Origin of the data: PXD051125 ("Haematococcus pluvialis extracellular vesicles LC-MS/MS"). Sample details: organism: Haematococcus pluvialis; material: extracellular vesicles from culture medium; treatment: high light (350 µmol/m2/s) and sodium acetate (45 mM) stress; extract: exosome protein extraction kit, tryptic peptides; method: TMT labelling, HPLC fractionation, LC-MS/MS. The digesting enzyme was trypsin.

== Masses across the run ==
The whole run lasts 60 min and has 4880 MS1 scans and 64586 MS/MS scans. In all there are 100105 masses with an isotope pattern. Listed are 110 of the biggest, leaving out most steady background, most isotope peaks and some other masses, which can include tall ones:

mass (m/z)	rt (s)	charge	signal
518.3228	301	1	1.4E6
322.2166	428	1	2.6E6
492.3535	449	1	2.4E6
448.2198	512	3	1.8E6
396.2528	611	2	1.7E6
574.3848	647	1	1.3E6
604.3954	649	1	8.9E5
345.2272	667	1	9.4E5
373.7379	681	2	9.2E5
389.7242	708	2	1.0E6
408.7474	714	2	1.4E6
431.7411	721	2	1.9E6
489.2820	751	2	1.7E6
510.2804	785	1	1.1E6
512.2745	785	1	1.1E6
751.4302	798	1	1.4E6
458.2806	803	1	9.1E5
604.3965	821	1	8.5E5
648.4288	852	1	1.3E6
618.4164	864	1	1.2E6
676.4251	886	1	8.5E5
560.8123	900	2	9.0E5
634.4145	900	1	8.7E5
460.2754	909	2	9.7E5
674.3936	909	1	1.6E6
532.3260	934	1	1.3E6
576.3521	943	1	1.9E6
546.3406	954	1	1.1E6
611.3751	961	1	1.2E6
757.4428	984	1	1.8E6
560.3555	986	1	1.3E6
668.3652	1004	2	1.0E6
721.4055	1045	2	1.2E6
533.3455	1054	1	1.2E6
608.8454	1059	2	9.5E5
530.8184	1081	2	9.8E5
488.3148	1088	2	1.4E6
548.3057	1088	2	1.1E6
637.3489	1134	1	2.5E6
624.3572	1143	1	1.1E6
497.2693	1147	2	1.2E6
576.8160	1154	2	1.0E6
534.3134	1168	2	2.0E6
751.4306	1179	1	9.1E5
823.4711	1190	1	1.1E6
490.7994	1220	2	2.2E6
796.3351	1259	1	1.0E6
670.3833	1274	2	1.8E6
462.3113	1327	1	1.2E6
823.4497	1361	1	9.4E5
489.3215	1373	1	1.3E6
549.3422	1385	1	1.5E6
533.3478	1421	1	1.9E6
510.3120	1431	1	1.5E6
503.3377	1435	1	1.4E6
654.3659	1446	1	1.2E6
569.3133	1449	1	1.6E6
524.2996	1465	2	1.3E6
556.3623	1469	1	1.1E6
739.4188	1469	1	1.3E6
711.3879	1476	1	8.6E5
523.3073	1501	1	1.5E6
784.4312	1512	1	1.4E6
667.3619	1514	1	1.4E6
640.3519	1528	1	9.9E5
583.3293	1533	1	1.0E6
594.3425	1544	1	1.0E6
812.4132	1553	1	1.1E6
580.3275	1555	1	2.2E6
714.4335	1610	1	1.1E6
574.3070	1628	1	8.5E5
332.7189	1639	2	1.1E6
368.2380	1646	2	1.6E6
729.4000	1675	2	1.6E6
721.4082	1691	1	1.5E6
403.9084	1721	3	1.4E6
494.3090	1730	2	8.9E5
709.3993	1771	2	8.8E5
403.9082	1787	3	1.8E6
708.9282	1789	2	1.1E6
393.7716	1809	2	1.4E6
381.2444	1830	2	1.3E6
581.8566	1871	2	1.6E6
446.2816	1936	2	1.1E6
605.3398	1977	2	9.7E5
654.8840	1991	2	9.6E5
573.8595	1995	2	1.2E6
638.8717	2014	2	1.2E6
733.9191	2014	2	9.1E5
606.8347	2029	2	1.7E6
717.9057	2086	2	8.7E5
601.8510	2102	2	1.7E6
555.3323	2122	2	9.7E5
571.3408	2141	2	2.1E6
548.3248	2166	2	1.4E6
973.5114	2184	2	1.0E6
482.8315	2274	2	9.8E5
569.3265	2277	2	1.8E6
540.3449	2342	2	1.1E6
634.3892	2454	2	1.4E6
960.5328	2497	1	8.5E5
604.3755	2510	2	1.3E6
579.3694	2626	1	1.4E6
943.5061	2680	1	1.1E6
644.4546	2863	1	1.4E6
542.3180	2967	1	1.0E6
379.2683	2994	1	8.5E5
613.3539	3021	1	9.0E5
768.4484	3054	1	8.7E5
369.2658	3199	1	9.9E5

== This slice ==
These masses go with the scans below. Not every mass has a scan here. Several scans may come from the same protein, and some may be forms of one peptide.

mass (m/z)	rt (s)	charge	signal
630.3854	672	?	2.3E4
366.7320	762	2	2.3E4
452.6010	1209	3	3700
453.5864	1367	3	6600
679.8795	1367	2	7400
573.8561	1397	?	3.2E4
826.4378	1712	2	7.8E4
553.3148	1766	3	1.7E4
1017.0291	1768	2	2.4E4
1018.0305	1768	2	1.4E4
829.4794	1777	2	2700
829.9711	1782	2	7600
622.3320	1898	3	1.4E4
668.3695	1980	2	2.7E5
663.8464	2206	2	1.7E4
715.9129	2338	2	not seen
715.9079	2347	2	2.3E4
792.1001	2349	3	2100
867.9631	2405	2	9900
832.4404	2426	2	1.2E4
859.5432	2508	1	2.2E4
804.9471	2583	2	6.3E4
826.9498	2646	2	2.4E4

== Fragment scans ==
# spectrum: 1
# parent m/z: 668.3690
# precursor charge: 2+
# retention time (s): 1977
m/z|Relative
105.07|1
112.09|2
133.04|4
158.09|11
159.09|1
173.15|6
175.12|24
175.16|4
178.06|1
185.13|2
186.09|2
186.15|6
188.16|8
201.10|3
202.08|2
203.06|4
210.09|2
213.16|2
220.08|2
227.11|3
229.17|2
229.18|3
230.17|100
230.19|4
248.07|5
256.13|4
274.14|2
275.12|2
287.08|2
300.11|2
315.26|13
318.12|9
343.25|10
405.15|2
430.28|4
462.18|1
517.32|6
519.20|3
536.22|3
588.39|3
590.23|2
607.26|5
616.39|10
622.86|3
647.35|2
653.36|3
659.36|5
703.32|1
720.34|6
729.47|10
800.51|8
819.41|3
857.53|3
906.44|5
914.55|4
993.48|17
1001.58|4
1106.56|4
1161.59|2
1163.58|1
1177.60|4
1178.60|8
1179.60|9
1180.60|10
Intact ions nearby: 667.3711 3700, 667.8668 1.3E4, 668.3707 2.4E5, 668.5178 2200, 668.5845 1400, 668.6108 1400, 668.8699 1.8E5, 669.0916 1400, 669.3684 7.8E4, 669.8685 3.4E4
Candidates:
1. (+229.16)-ISSVLAGGSC(+57.02)R (confidence 99%)
From: Keratin, type I cytoskeletal 14 (KRT14, P02533, Homo sapiens) (or a close relative), a common contaminant
Fragment ions: 112.09 imm R-NH3 | 133.04 imm C(cam) | 158.09 y1-NH3 | 175.12 y1 | 185.13 internal-LA | 186.09 internal-AGG | 202.08 internal-GGS | 213.16 internal-VL | 220.08 internal-SC(+57.02)-CO | 230.17 whole tag | 248.07 internal-SC(+57.02) | 256.13 internal-SSV-H2O | 274.14 internal-SSV | 315.26 a1 | 318.12 y2-NH3 | 343.25 b1 | 405.15 y3-NH3 | 430.28 b2 | 462.18 y4-NH3 | 517.32 b3 | 519.20 y5-NH3 | 536.22 y5 | 588.39 a4 | 590.23 y6-NH3 | 607.26 y6 | 616.39 b4 | 659.36 p-H2O++ | 703.32 y7-NH3 | 720.34 y7 | 729.47 b5 | 800.51 b6 | 819.41 y8 | 857.53 b7 | 906.44 y9 | 914.55 b8 | 993.48 y10 | 1001.58 b9

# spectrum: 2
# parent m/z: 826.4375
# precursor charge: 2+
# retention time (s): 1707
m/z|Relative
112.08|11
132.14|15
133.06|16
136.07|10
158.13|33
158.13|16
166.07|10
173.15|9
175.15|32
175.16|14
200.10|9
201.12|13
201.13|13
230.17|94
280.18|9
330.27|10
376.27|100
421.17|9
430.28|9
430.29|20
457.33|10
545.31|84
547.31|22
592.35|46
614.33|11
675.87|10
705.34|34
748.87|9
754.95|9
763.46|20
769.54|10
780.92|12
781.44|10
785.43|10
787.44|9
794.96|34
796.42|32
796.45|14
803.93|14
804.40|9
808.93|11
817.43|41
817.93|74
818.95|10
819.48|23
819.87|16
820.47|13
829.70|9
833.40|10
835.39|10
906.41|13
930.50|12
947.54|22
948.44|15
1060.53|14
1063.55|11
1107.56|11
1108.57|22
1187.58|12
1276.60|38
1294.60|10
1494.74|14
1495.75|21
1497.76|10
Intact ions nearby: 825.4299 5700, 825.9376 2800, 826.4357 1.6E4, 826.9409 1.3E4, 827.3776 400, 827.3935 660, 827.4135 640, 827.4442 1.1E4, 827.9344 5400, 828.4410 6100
Candidates:
1. (+229.16)-SIDC(+57.02)QNLTDK(+229.16) (confidence 99%)
From: Light-independent protochlorophyllide reductase subunit B (chlB, A0A2K9YRP7, Haematococcus lacustris)
Fragment ions: 230.17 whole tag | 376.27 y1 | 430.29 b2 | 545.31 b3 | 592.35 y3 | 705.34 b4 | 817.43 p-H2O++ | 817.93 p-NH3++ | 819.48 y5 | 833.40 b5 | 930.50 y6-NH3 | 947.54 y6 | 1060.53 b7 | 1107.56 y7 | 1276.60 b9

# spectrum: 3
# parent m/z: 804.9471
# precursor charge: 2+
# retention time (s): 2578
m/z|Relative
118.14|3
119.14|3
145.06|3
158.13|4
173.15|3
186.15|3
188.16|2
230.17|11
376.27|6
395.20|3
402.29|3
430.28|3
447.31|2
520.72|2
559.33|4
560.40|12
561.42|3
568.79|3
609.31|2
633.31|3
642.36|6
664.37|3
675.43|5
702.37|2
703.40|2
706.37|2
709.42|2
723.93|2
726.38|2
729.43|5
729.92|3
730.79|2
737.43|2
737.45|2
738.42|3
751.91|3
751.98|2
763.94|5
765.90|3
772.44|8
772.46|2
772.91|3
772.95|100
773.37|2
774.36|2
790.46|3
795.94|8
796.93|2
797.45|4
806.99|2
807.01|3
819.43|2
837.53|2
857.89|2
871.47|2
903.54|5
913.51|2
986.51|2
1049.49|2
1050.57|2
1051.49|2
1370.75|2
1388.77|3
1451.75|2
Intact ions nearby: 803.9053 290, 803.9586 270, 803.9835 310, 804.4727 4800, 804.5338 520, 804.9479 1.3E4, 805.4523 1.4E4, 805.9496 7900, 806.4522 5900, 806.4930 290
Candidates:
1. (+229.16)-SLEM(+15.99)LDDLAK(+229.16) (confidence 99%)
From: HATPase_c domain-containing protein (HaLaN_15454, A0A699ZGQ5, Haematococcus lacustris)
Fragment ions: 230.17 whole tag | 376.27 y1 | 402.29 a2 | 430.28 b2 | 447.31 y2 | 559.33 b3 | 560.40 y3 | 642.36 b4-CH4SO | 675.43 y4 | 706.37 b4 | 772.44 y5-H2O | 772.95 p-CH4SO++ | 790.46 y5 | 795.94 p-H2O++ | 819.43 b5 | 903.54 y6 | 1049.49 b7 | 1050.57 y7

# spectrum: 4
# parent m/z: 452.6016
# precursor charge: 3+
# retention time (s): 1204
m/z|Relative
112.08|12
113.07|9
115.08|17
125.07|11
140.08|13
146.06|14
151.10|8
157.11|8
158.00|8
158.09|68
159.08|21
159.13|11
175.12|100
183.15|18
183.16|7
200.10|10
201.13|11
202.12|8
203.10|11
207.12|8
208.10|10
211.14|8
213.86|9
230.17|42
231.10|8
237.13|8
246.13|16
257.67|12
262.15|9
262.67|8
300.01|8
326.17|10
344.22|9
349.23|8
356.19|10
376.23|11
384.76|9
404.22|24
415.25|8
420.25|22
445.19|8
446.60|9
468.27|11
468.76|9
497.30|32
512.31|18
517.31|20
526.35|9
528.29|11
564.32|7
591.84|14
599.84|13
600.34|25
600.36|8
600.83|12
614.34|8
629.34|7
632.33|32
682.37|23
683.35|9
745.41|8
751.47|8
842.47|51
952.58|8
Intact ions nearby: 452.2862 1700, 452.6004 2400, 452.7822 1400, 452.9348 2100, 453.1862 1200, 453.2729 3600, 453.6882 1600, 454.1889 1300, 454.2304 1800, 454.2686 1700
Candidates:
1. (+229.16)-QRPLDIAASR (confidence 99%)
From: CHASE domain-containing protein (HaLaN_25238, A0A699ZWZ1, Haematococcus lacustris)
Fragment ions: 157.11 y1-H2O | 158.09 y1-NH3 | 159.08 internal-AS | 175.12 y1 | 230.17 whole tag | 257.67 b2++ | 262.15 y2 | 326.17 internal-PLD | 404.22 y4 | 420.25 b5++ | 446.60 p-H2O+++ | 468.27 b6-NH3++ | 497.30 b2-NH3 | 512.31 b7++ | 517.31 y5 | 632.33 y6 | 745.41 y7 | 842.47 y8 | 952.58 b6

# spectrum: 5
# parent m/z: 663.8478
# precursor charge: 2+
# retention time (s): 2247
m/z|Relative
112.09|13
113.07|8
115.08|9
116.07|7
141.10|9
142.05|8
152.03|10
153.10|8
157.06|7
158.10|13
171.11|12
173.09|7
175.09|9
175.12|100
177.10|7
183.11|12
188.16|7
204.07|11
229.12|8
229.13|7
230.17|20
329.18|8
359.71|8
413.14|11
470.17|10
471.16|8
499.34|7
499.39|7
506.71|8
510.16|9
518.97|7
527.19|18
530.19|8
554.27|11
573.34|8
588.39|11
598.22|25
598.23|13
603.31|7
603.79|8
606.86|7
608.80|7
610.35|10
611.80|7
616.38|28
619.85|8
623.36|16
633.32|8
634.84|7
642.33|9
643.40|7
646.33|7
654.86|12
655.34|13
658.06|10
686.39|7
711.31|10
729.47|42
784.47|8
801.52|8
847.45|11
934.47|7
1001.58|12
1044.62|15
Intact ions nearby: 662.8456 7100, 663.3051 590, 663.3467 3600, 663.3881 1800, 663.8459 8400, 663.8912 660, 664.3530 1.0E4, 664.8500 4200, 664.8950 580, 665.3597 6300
Compared with scan 1, the neutral mass is about 9.04 Da lighter. The peaks in common include scan 1's b4, b5, b9 and y1. Moved by the same mass: that scan's y5 to 527.19, y6 to 598.22, y7 to 711.31.
Candidates:
1. (+229.16)-ISSVLAGGSC(+47.98)R (confidence 90%)
From: Keratin, type I cytoskeletal 14 (KRT14, P02533, Homo sapiens) (or a close relative), a common contaminant
Fragment ions: 112.09 imm R-NH3 | 158.10 y1-NH3 | 175.12 y1 | 230.17 whole tag | 413.14 y3 | 470.17 y4 | 510.16 y5-NH3 | 527.19 y5 | 588.39 a4 | 598.22 y6 | 616.38 b4 | 655.34 p-NH3++ | 711.31 y7 | 729.47 b5 | 1001.58 b9

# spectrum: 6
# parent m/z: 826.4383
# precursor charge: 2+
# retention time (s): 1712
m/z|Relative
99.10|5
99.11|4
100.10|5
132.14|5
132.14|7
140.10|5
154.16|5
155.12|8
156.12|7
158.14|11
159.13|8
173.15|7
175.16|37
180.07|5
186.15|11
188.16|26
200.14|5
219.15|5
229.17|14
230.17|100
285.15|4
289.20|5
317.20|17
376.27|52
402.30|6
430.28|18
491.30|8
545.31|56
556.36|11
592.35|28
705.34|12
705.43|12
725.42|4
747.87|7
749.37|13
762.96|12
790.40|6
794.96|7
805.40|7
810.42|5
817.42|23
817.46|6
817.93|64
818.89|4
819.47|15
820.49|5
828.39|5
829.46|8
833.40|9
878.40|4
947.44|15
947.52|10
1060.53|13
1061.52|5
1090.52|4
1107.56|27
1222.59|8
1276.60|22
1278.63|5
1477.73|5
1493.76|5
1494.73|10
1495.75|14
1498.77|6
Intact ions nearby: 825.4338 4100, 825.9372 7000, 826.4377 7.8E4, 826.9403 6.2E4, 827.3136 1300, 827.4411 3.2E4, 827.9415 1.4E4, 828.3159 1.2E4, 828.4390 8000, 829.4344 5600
The same precursor as scan 2 and at about the same time. Shared peaks include scan 2's b5, b7, b9, y1, y3, y5, y6 and y7.
Candidates:
1. (+229.16)-SIDC(+57.02)QNLTDK(+229.16) (confidence 99%)
From: Light-independent protochlorophyllide reductase subunit B (chlB, A0A2K9YRP7, Haematococcus lacustris)
Fragment ions: 230.17 whole tag | 289.20 a1 | 317.20 b1 | 376.27 y1 | 430.28 b2 | 491.30 y2 | 545.31 b3 | 592.35 y3 | 705.34 b4 | 705.43 y4 | 805.40 a5 | 817.42 p-H2O++ | 817.93 p-NH3++ | 819.47 y5 | 833.40 b5 | 947.44 b6 | 947.52 y6 | 1060.53 b7 | 1107.56 y7 | 1222.59 y8 | 1276.60 b9

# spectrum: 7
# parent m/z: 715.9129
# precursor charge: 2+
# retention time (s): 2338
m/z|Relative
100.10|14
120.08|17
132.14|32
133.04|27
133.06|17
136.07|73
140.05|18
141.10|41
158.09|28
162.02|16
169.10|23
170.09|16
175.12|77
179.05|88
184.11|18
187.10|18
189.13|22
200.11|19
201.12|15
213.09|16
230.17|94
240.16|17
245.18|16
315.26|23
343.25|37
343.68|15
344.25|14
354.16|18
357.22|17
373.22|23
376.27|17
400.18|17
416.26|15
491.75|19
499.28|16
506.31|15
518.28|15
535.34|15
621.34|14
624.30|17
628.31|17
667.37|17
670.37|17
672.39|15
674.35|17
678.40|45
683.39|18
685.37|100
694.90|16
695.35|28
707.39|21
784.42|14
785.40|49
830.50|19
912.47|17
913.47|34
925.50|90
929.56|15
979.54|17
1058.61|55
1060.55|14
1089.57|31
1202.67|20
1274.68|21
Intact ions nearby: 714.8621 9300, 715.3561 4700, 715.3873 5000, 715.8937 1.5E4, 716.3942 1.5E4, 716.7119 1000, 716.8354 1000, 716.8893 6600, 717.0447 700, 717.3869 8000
Candidates:
1. (+229.16)-LYPNLVEPTR (confidence 98%)
From: Uncharacterized protein (HaLaN_18020, A0A699ZF79, Haematococcus lacustris)
Fragment ions: 136.07 imm Y | 158.09 y1-NH3 | 175.12 y1 | 230.17 whole tag | 315.26 a1 | 343.25 b1 | 373.22 y3 | 506.31 b2 | 707.39 p-NH3++ | 830.50 b5 | 925.50 y8 | 929.56 b6 | 1058.61 b7

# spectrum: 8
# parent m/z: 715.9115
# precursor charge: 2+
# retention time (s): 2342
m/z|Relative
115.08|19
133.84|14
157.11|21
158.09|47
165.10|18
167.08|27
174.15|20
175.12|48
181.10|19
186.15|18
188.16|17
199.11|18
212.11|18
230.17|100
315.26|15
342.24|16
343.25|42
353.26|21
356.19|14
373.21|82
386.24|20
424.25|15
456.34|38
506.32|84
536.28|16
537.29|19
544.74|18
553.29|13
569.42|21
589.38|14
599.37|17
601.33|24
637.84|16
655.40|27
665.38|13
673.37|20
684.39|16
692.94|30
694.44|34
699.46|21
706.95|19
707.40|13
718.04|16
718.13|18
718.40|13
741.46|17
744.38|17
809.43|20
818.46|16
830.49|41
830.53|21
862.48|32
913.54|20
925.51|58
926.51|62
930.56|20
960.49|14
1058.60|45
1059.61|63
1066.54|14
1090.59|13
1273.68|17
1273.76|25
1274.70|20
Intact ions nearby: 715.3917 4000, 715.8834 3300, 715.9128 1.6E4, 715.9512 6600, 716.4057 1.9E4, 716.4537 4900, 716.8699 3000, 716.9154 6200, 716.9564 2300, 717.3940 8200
The same precursor as scan 7 and at about the same time. The peaks in common include scan 7's b1, b2, b5, b7, y1, y3 and y8.
Candidates:
1. (+229.16)-LYPNLVEPTR (confidence 98%)
From: Uncharacterized protein (HaLaN_18020, A0A699ZF79, Haematococcus lacustris)
Fragment ions: 158.09 y1-NH3 | 175.12 y1 | 230.17 whole tag | 315.26 a1 | 343.25 b1 | 356.19 y3-NH3 | 373.21 y3 | 424.25 internal-PNLV | 506.32 b2 | 536.28 y9-NH3++ | 601.33 y5 | 707.40 p-NH3++ | 830.49 b5 | 925.51 y8 | 926.51 y8 isotope | 1058.60 b7

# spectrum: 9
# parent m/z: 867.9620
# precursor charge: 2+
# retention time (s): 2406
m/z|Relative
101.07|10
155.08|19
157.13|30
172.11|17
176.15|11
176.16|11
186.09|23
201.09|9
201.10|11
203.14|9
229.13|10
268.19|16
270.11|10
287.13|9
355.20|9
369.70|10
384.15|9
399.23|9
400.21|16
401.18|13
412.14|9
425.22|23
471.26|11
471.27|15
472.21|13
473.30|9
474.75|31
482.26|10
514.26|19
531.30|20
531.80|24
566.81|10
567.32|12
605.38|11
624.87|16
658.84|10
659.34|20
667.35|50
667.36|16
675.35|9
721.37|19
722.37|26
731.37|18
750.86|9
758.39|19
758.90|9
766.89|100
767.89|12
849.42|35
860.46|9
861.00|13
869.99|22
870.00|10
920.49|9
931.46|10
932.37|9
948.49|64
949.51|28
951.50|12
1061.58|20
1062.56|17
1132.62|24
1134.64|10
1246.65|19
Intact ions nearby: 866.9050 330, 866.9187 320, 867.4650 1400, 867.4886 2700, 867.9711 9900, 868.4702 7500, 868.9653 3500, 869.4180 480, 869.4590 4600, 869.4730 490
Candidates:
1. (+229.16)-AYQEQVLANSQALA (confidence 99%)
From: glycine hydroxymethyltransferase (HaLaN_14894, A0A699Z6E5, Haematococcus lacustris)
Fragment ions: 101.07 imm Q | 203.14 y2 | 471.26 y5-H2O | 721.37 b4 | 849.42 b5 | 931.46 b6-NH3 | 948.49 b6 | 1061.58 b7 | 1132.62 b8 | 1246.65 b9

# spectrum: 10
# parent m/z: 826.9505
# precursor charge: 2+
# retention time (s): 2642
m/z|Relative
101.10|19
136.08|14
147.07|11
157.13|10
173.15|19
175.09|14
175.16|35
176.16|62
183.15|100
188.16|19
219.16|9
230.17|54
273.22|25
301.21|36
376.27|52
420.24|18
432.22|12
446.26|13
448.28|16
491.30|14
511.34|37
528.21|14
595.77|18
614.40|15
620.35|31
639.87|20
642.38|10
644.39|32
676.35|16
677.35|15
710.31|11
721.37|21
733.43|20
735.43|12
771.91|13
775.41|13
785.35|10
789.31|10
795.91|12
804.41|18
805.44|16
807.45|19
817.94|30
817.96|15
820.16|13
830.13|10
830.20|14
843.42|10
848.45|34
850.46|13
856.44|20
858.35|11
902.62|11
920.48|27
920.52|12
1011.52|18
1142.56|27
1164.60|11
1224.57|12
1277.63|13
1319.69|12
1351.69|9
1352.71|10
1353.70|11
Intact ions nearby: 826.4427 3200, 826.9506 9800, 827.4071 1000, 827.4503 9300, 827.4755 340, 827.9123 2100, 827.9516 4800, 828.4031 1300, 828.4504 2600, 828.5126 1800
Candidates:
1. (+229.16)-APIMYDIEDK(+229.16) (confidence 99%)
From: glycine hydroxymethyltransferase (HaLaN_14894, A0A699Z6E5, Haematococcus lacustris)
Fragment ions: 136.08 imm Y | 230.17 whole tag | 273.22 a1 | 301.21 b1 | 376.27 y1 | 491.30 y2 | 511.34 b3 | 620.35 y3 | 642.38 b4 | 733.43 y4 | 805.44 b5 | 817.94 p-H2O++ | 848.45 y5 | 920.48 b6 | 1011.52 y6 | 1142.56 y7 | 1277.63 b9 | 1352.71 y9

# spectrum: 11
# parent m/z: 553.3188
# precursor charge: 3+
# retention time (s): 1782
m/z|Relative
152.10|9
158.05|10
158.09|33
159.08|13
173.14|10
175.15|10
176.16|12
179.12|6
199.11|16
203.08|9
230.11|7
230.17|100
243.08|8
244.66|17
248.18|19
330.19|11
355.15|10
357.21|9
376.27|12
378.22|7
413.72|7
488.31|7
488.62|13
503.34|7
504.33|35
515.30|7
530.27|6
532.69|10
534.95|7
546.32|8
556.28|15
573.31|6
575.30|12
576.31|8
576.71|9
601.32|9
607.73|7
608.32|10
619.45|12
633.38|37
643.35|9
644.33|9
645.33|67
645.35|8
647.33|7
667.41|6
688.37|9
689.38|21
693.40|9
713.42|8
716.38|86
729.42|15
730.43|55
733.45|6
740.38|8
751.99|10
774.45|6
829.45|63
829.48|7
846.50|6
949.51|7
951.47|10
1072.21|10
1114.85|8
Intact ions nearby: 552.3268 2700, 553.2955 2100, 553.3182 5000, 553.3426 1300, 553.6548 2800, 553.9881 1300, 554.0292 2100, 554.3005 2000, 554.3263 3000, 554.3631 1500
Candidates:
1. (+229.16)-DAGTAALVPEQK(+229.16) (confidence 99%)
From: Cation_ATPase_N domain-containing protein (HaLaN_27883, A0A6A0A945, Haematococcus lacustris)
Fragment ions: 230.11 internal-AGT | 230.17 whole tag | 357.21 y4-NH3++ | 376.27 y1 | 504.33 y2 | 556.28 b4-H2O | 633.38 y3 | 645.33 b5 | 716.38 b6 | 730.43 y4 | 829.45 b7 | 829.48 y5

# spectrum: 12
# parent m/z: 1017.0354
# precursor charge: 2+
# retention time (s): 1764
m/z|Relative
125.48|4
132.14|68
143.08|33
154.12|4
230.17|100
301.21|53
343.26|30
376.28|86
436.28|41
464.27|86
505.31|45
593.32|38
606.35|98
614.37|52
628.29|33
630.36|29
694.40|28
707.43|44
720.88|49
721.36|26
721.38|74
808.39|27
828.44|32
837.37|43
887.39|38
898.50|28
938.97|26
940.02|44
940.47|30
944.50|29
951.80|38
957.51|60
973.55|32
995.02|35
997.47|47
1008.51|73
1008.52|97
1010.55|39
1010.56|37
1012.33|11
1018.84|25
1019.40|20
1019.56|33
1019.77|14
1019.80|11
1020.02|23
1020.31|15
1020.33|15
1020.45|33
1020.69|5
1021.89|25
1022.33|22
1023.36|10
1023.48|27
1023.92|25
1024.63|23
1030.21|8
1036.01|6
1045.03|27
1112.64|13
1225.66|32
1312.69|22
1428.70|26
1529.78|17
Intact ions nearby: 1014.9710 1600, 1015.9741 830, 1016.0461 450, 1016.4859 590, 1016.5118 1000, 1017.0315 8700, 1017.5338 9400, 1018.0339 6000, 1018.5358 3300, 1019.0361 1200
Candidates:
1. (+229.16)-AYEQSNTLYQTEK(+229.16) (confidence 99%)
From: Light-independent protochlorophyllide reductase subunit B (chlB, A0A2K9YRP7, Haematococcus lacustris)
Fragment ions: 301.21 b1 | 376.28 y1 | 436.28 a2 | 464.27 b2 | 505.31 y2 | 593.32 b3 | 720.88 y10++ | 721.38 b4 | 808.39 b5 | 1008.52 p-NH3++ | 1010.56 y6 | 1023.48 b7 | 1225.66 y8 | 1312.69 y9

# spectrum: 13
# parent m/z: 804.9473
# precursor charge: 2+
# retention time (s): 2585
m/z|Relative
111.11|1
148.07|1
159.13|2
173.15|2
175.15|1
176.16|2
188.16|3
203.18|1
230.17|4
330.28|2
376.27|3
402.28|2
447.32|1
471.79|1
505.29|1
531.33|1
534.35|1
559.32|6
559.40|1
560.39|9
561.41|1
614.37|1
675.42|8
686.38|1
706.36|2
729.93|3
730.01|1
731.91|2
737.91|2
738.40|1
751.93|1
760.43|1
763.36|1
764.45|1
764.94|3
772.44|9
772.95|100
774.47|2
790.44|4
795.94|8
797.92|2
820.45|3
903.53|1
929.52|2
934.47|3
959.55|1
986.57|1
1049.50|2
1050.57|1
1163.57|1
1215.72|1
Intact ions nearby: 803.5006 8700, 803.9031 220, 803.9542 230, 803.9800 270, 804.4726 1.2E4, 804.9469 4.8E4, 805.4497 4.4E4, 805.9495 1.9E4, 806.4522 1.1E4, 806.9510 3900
Same precursor as scan 3 and at about the same time. Shared peaks include scan 3's b7, y1, y2, y3, y4, y5, y6 and y7.
Candidates:
1. (+229.16)-SLEM(+15.99)LDDLAK(+229.16) (confidence 99%)
From: HATPase_c domain-containing protein (HaLaN_15454, A0A699ZGQ5, Haematococcus lacustris)
Fragment ions: 230.17 whole tag | 376.27 y1 | 447.32 y2 | 531.33 a3 | 559.32 b3 | 560.39 y3 | 675.42 y4 | 706.36 b4 | 772.44 y5-H2O | 772.95 p-CH4SO++ | 790.44 y5 | 795.94 p-H2O++ | 903.53 y6 | 934.47 b6 | 986.57 y7-CH4SO | 1049.50 b7 | 1050.57 y7

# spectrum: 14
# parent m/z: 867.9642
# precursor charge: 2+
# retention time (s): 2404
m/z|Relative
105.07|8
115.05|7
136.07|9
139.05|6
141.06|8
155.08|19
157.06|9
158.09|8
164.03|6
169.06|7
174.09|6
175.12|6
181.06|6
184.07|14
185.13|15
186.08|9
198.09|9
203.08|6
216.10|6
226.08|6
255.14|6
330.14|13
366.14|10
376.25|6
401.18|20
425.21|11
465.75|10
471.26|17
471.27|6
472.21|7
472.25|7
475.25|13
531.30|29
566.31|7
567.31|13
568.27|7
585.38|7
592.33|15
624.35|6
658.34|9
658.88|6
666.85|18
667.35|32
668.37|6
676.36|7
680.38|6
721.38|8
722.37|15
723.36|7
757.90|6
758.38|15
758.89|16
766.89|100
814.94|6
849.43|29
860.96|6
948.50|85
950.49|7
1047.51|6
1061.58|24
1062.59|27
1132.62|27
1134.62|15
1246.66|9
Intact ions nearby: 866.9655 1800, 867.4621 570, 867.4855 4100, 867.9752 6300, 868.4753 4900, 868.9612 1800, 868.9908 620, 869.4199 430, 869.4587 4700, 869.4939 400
Same precursor as scan 9 and at about the same time. Shared peaks include scan 9's b5, b6, b7, b8 and b9.
Candidates:
1. (+229.16)-AYQEQVLANSQALA (confidence 99%)
From: glycine hydroxymethyltransferase (HaLaN_14894, A0A699Z6E5, Haematococcus lacustris)
Fragment ions: 136.07 imm Y | 185.13 y2-H2O | 330.14 internal-NSQ | 401.18 internal-ANSQ | 471.26 y5-H2O | 592.33 b3 | 849.43 b5 | 948.50 b6 | 1061.58 b7 | 1062.59 b7 isotope | 1132.62 b8 | 1246.66 b9

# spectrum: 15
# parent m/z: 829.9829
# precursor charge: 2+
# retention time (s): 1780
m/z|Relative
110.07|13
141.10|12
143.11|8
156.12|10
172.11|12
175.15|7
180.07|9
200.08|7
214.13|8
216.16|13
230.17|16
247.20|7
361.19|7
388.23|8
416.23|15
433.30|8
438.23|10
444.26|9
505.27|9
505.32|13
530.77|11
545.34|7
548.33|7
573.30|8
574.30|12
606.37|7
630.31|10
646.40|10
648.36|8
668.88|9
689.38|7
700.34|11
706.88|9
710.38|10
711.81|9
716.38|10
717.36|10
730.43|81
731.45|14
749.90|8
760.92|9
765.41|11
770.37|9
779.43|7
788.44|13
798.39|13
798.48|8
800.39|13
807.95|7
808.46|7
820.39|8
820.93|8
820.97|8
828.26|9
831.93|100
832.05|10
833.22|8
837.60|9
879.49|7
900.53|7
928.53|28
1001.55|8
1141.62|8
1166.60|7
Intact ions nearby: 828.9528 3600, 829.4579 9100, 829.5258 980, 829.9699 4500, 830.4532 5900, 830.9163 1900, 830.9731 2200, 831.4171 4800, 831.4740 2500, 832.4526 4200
Candidates:
1. (+229.16)-DAGTAALVPEQK(+229.16) as its M+1 isotope (confidence 40%)
From: Cation_ATPase_N domain-containing protein (HaLaN_27883, A0A6A0A945, Haematococcus lacustris), if the peptide is right
Fragment ions: 230.17 whole tag | 388.23 a2 | 416.23 b2 | 574.30 b4 | 716.38 b6 | 730.43 y4 | 820.97 p-NH3++ | 900.53 a8 | 928.53 b8

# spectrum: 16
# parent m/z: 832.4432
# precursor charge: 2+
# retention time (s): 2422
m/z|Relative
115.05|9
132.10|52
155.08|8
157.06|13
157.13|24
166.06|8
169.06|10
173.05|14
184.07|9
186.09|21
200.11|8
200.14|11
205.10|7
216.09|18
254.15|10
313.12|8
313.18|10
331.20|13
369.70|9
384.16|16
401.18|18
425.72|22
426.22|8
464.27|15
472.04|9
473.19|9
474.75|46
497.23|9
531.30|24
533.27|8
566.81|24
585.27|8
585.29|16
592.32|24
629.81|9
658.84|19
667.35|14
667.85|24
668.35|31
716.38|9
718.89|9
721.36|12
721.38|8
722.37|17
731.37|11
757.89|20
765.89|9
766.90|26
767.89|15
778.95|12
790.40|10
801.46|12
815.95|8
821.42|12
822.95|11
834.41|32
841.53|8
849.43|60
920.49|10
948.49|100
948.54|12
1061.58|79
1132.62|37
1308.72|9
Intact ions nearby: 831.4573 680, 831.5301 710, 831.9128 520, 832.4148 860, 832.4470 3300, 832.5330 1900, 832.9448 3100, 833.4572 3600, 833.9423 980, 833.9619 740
Against scan 9, this peptide measures about 71.04 Da lighter. Recurring here: that scan's b4, b5, b6, b7 and b8. Moved by the same mass: that scan's y2 to 132.10 (y1 here).
Candidates:
1. (+229.16)-AYQEQVLANSQAL (confidence 99%)
From: glycine hydroxymethyltransferase (HaLaN_14894, A0A699Z6E5, Haematococcus lacustris)
Fragment ions: 132.10 y1 | 313.18 y3-H2O | 331.20 y3 | 464.27 b2 | 585.29 y6-H2O | 592.32 b3 | 716.38 y7 | 721.36 b4 | 849.43 b5 | 920.49 a6 | 948.49 b6 | 1061.58 b7 | 1132.62 b8

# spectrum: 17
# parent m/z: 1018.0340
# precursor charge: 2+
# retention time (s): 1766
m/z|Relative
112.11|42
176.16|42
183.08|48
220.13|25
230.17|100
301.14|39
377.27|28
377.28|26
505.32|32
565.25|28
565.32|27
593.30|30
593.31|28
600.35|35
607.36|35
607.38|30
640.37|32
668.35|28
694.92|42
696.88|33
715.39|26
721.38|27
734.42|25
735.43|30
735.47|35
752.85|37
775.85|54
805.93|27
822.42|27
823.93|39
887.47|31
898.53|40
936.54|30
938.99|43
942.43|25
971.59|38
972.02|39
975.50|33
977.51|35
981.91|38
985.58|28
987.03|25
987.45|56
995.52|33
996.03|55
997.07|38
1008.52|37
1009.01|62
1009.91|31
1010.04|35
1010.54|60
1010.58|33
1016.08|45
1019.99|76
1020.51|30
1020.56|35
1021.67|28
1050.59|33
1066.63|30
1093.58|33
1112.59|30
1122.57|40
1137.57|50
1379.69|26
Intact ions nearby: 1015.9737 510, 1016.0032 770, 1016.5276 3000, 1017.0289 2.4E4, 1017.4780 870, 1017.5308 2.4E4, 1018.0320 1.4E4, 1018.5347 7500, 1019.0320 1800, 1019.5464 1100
Candidates:
1. (+229.16)-AYEQSNTLYQTEK(+229.16) as its M+2 isotope (confidence 45%)
2. (+229.16)-AYEQSN(+0.98)TLYQTEK(+229.16) as its M+1 isotope (confidence 5%)
Either deamidation, or the instrument picked a heavier isotope.
From: Light-independent protochlorophyllide reductase subunit B (chlB, A0A2K9YRP7, Haematococcus lacustris), if the peptide is right
Fragment ions for the leading candidate: 230.17 whole tag | 505.32 y2 | 565.32 a3 | 593.31 b3 | 721.38 b4 | 734.42 y4 | 735.43 y4 isotope | 1008.52 p-NH3++ | 1010.58 y6

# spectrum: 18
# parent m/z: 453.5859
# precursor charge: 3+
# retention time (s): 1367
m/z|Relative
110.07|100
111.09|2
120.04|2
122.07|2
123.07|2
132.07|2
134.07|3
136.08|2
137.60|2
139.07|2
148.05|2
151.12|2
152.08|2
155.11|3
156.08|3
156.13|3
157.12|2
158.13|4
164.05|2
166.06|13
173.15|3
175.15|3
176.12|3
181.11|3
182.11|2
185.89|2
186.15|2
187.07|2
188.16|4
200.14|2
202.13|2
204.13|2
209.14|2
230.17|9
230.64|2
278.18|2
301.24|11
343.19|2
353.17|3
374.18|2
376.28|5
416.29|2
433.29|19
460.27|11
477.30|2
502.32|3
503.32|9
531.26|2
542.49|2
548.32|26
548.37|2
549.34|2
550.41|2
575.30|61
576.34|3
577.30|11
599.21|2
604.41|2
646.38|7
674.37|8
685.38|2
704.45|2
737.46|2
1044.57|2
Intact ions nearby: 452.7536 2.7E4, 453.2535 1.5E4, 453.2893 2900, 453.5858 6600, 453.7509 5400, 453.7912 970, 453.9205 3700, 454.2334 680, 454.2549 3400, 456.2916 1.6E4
Candidates:
1. (+229.16)-VMDVHDGK(+229.16) (confidence 99%)
From: Keratin, type I cytoskeletal 14 (KRT14, P02533, Homo sapiens) (or a close relative), a common contaminant
Fragment ions: 110.07 imm H | 230.17 whole tag | 301.24 a1 | 343.19 y4++ | 376.28 y1 | 433.29 y2 | 460.27 b2 | 548.32 y3 | 575.30 b3 | 646.38 a4 | 674.37 b4 | 685.38 y4

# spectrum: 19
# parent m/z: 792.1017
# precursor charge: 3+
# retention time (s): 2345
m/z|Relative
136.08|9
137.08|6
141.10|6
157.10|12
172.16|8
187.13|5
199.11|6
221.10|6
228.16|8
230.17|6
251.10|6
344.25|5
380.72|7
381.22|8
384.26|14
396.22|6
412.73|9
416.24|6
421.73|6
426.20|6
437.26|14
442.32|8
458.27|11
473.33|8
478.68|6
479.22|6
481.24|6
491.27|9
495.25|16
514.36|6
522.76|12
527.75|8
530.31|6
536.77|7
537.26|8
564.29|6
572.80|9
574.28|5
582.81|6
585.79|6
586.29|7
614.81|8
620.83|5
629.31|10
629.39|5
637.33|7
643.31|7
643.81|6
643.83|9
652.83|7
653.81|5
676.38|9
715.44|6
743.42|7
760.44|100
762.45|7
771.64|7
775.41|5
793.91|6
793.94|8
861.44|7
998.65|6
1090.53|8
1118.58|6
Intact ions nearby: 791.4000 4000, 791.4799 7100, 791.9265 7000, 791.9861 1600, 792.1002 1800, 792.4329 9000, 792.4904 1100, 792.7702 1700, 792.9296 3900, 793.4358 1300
Candidates:
1. (+229.16)-VEPTADM(+15.99)TVGGVVLPESAK(+229.16) (confidence 60%)
2. (+229.16)-GVSRDGRGHLVTYAEGNK(+229.16) (confidence 5%)
More than one sequence is compatible with the scan.
From: 20 kDa chaperonin, chloroplastic (HaLaN_16361, A0A699ZK98, Haematococcus lacustris), if the peptide is right
Fragment ions for the leading candidate: 230.17 whole tag | 380.72 y5++ | 437.26 y6++ | 458.27 b2 | 743.42 y5-NH3 | 760.44 y5 | 1090.53 b8

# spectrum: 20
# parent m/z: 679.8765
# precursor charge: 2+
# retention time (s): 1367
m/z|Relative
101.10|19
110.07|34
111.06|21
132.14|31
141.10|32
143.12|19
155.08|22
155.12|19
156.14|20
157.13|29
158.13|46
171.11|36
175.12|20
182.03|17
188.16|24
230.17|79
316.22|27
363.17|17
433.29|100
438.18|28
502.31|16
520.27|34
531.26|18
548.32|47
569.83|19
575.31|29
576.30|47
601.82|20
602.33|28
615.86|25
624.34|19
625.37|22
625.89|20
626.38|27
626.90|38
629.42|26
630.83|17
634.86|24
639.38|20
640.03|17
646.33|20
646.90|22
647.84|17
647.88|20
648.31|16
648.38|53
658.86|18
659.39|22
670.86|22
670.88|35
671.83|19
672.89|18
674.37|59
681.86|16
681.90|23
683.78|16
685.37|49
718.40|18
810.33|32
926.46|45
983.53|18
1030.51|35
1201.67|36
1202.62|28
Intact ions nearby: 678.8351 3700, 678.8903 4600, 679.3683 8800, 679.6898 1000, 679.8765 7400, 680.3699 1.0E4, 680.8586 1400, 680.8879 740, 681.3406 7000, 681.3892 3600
Same neutral mass as scan 18, in a different charge state and at about the same time. Recurring here: that scan's b4, y2, y3 and y4.
Candidates:
1. (+229.16)-VMDVHDGK(+229.16) (confidence 99%)
From: Keratin, type I cytoskeletal 14 (KRT14, P02533, Homo sapiens) (or a close relative), a common contaminant
Fragment ions: 110.07 imm H | 433.29 y2 | 548.32 y3 | 670.88 p-H2O++ | 674.37 b4 | 685.37 y4 | 926.46 b6 | 1030.51 y7

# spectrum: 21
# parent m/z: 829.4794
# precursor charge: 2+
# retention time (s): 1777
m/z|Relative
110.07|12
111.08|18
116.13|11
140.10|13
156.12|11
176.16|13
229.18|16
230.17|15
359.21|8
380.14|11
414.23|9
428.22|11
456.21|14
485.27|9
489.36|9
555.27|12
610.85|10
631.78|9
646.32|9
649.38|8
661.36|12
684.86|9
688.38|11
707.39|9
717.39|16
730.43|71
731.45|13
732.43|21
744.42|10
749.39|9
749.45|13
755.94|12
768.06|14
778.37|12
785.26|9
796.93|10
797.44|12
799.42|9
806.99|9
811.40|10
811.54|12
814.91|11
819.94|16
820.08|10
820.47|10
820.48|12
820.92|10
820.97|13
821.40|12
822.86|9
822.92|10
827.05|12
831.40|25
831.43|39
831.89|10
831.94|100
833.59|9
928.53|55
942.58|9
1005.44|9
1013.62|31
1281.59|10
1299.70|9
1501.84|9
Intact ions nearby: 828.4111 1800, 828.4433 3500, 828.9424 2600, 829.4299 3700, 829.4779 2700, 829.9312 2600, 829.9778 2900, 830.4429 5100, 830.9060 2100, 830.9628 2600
Candidates:
1. (+229.16)-DAGTAALVPEQK(+229.16) (confidence 90%)
From: Cation_ATPase_N domain-containing protein (HaLaN_27883, A0A6A0A945, Haematococcus lacustris)
Fragment ions: 230.17 whole tag | 730.43 y4 | 820.48 p-H2O++ | 820.97 p-NH3++ | 928.53 b8 | 942.58 y6 | 1013.62 y7

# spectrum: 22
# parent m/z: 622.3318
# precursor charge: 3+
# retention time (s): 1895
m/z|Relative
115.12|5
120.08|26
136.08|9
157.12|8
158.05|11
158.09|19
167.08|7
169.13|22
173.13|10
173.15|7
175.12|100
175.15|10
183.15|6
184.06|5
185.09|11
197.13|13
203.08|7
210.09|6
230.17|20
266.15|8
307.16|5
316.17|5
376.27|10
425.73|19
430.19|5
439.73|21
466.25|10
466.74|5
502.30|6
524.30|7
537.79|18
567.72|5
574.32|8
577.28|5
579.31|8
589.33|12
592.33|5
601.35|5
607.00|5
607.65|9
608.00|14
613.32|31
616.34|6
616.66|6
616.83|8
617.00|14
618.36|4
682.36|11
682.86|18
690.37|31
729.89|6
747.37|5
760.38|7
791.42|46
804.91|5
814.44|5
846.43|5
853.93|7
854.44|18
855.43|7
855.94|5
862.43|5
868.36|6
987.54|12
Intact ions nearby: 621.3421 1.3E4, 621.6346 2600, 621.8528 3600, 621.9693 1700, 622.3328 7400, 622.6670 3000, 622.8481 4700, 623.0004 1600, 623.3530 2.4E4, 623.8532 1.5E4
Candidates:
1. (+229.16)-ERDFTPVTTSIVDR (confidence 90%)
From: Light-independent protochlorophyllide reductase subunit B (chlB, A0A2K9YRP7, Haematococcus lacustris)
Fragment ions: 120.08 imm F | 158.09 y1-NH3 | 169.13 internal-PV-CO | 175.12 y1 | 197.13 internal-PV | 230.17 whole tag | 307.16 b3-NH3++ | 439.73 b5++ | 502.30 y4 | 537.79 b7++ | 579.31 b8-H2O++ | 589.33 y5 | 613.32 b3-NH3 | 616.34 p-H2O+++ | 616.66 p-NH3+++ | 682.36 b10++ | 682.86 b10++ isotope | 690.37 y6 | 729.89 b11-H2O++ | 760.38 b4-NH3 | 791.42 y7 | 987.54 y9

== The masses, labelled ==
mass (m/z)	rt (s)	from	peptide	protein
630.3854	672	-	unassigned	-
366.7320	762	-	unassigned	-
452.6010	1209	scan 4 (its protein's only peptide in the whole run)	(+229.16)-QRPLDIAASR	CHASE domain-containing protein (A0A699ZWZ1) (rests on one peptide)
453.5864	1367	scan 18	(+229.16)-VMDVHDGK(+229.16)	KRT14 of Homo sapiens (or a close relative), a contaminant
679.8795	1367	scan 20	(+229.16)-VMDVHDGK(+229.16)	KRT14 of Homo sapiens (or a close relative), a contaminant
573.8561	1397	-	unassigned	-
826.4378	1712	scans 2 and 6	(+229.16)-SIDC(+57.02)QNLTDK(+229.16)	chlB
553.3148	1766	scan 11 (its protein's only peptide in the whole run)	(+229.16)-DAGTAALVPEQK(+229.16)	Cation_ATPase_N domain-containing protein (A0A6A0A945) (rests on one peptide)
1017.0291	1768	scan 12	(+229.16)-AYEQSNTLYQTEK(+229.16)	chlB
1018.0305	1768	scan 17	(+229.16)-AYEQSNTLYQTEK(+229.16) as its M+2 isotope (only a guess)	chlB, if the peptide is right
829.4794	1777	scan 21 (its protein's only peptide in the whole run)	(+229.16)-DAGTAALVPEQK(+229.16)	Cation_ATPase_N domain-containing protein (A0A6A0A945) (rests on one peptide)
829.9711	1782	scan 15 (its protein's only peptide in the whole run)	(+229.16)-DAGTAALVPEQK(+229.16) as its M+1 isotope (only a guess)	Cation_ATPase_N domain-containing protein (A0A6A0A945), if the peptide is right (rests on one peptide)
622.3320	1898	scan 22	(+229.16)-ERDFTPVTTSIVDR	chlB
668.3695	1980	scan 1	(+229.16)-ISSVLAGGSC(+57.02)R	KRT14 of Homo sapiens (or a close relative), a contaminant
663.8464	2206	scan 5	(+229.16)-ISSVLAGGSC(+47.98)R	KRT14 of Homo sapiens (or a close relative), a contaminant
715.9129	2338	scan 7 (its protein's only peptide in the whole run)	(+229.16)-LYPNLVEPTR	Uncharacterized protein (A0A699ZF79) (rests on one peptide)
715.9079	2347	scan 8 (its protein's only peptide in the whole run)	(+229.16)-LYPNLVEPTR	Uncharacterized protein (A0A699ZF79) (rests on one peptide)
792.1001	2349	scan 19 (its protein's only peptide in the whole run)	(+229.16)-VEPTADM(+15.99)TVGGVVLPESAK(+229.16) (uncertain)	20 kDa chaperonin, chloroplastic (A0A699ZK98), if the peptide is right (rests on one peptide)
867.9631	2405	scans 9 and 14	(+229.16)-AYQEQVLANSQALA	glycine hydroxymethyltransferase (A0A699Z6E5)
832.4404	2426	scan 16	(+229.16)-AYQEQVLANSQAL	glycine hydroxymethyltransferase (A0A699Z6E5)
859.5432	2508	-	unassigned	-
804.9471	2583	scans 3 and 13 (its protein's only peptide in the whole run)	(+229.16)-SLEM(+15.99)LDDLAK(+229.16)	HATPase_c domain-containing protein (A0A699ZGQ5) (rests on one peptide)
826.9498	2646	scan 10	(+229.16)-APIMYDIEDK(+229.16)	glycine hydroxymethyltransferase (A0A699Z6E5)

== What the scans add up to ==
- Scans 1, 5, 18 and 20: 2 peptides of Keratin, type I cytoskeletal 14 (KRT14, P02533, Homo sapiens), a common contaminant. These scans cover residues 31-41 and 452-459 of its 472 residues.
- Scans 2, 6, 12 and 22: 3 peptides of Light-independent protochlorophyllide reductase subunit B (chlB, A0A2K9YRP7, Haematococcus lacustris). These scans cover residues 49-62, 153-165 and 431-440 of its 647 residues. Scan 17 may belong here too.
- Scans 9, 10, 14 and 16: 3 peptides of glycine hydroxymethyltransferase (HaLaN_14894, A0A699Z6E5, Haematococcus lacustris). These scans cover residues 254-263 and 298-311 of its 458 residues.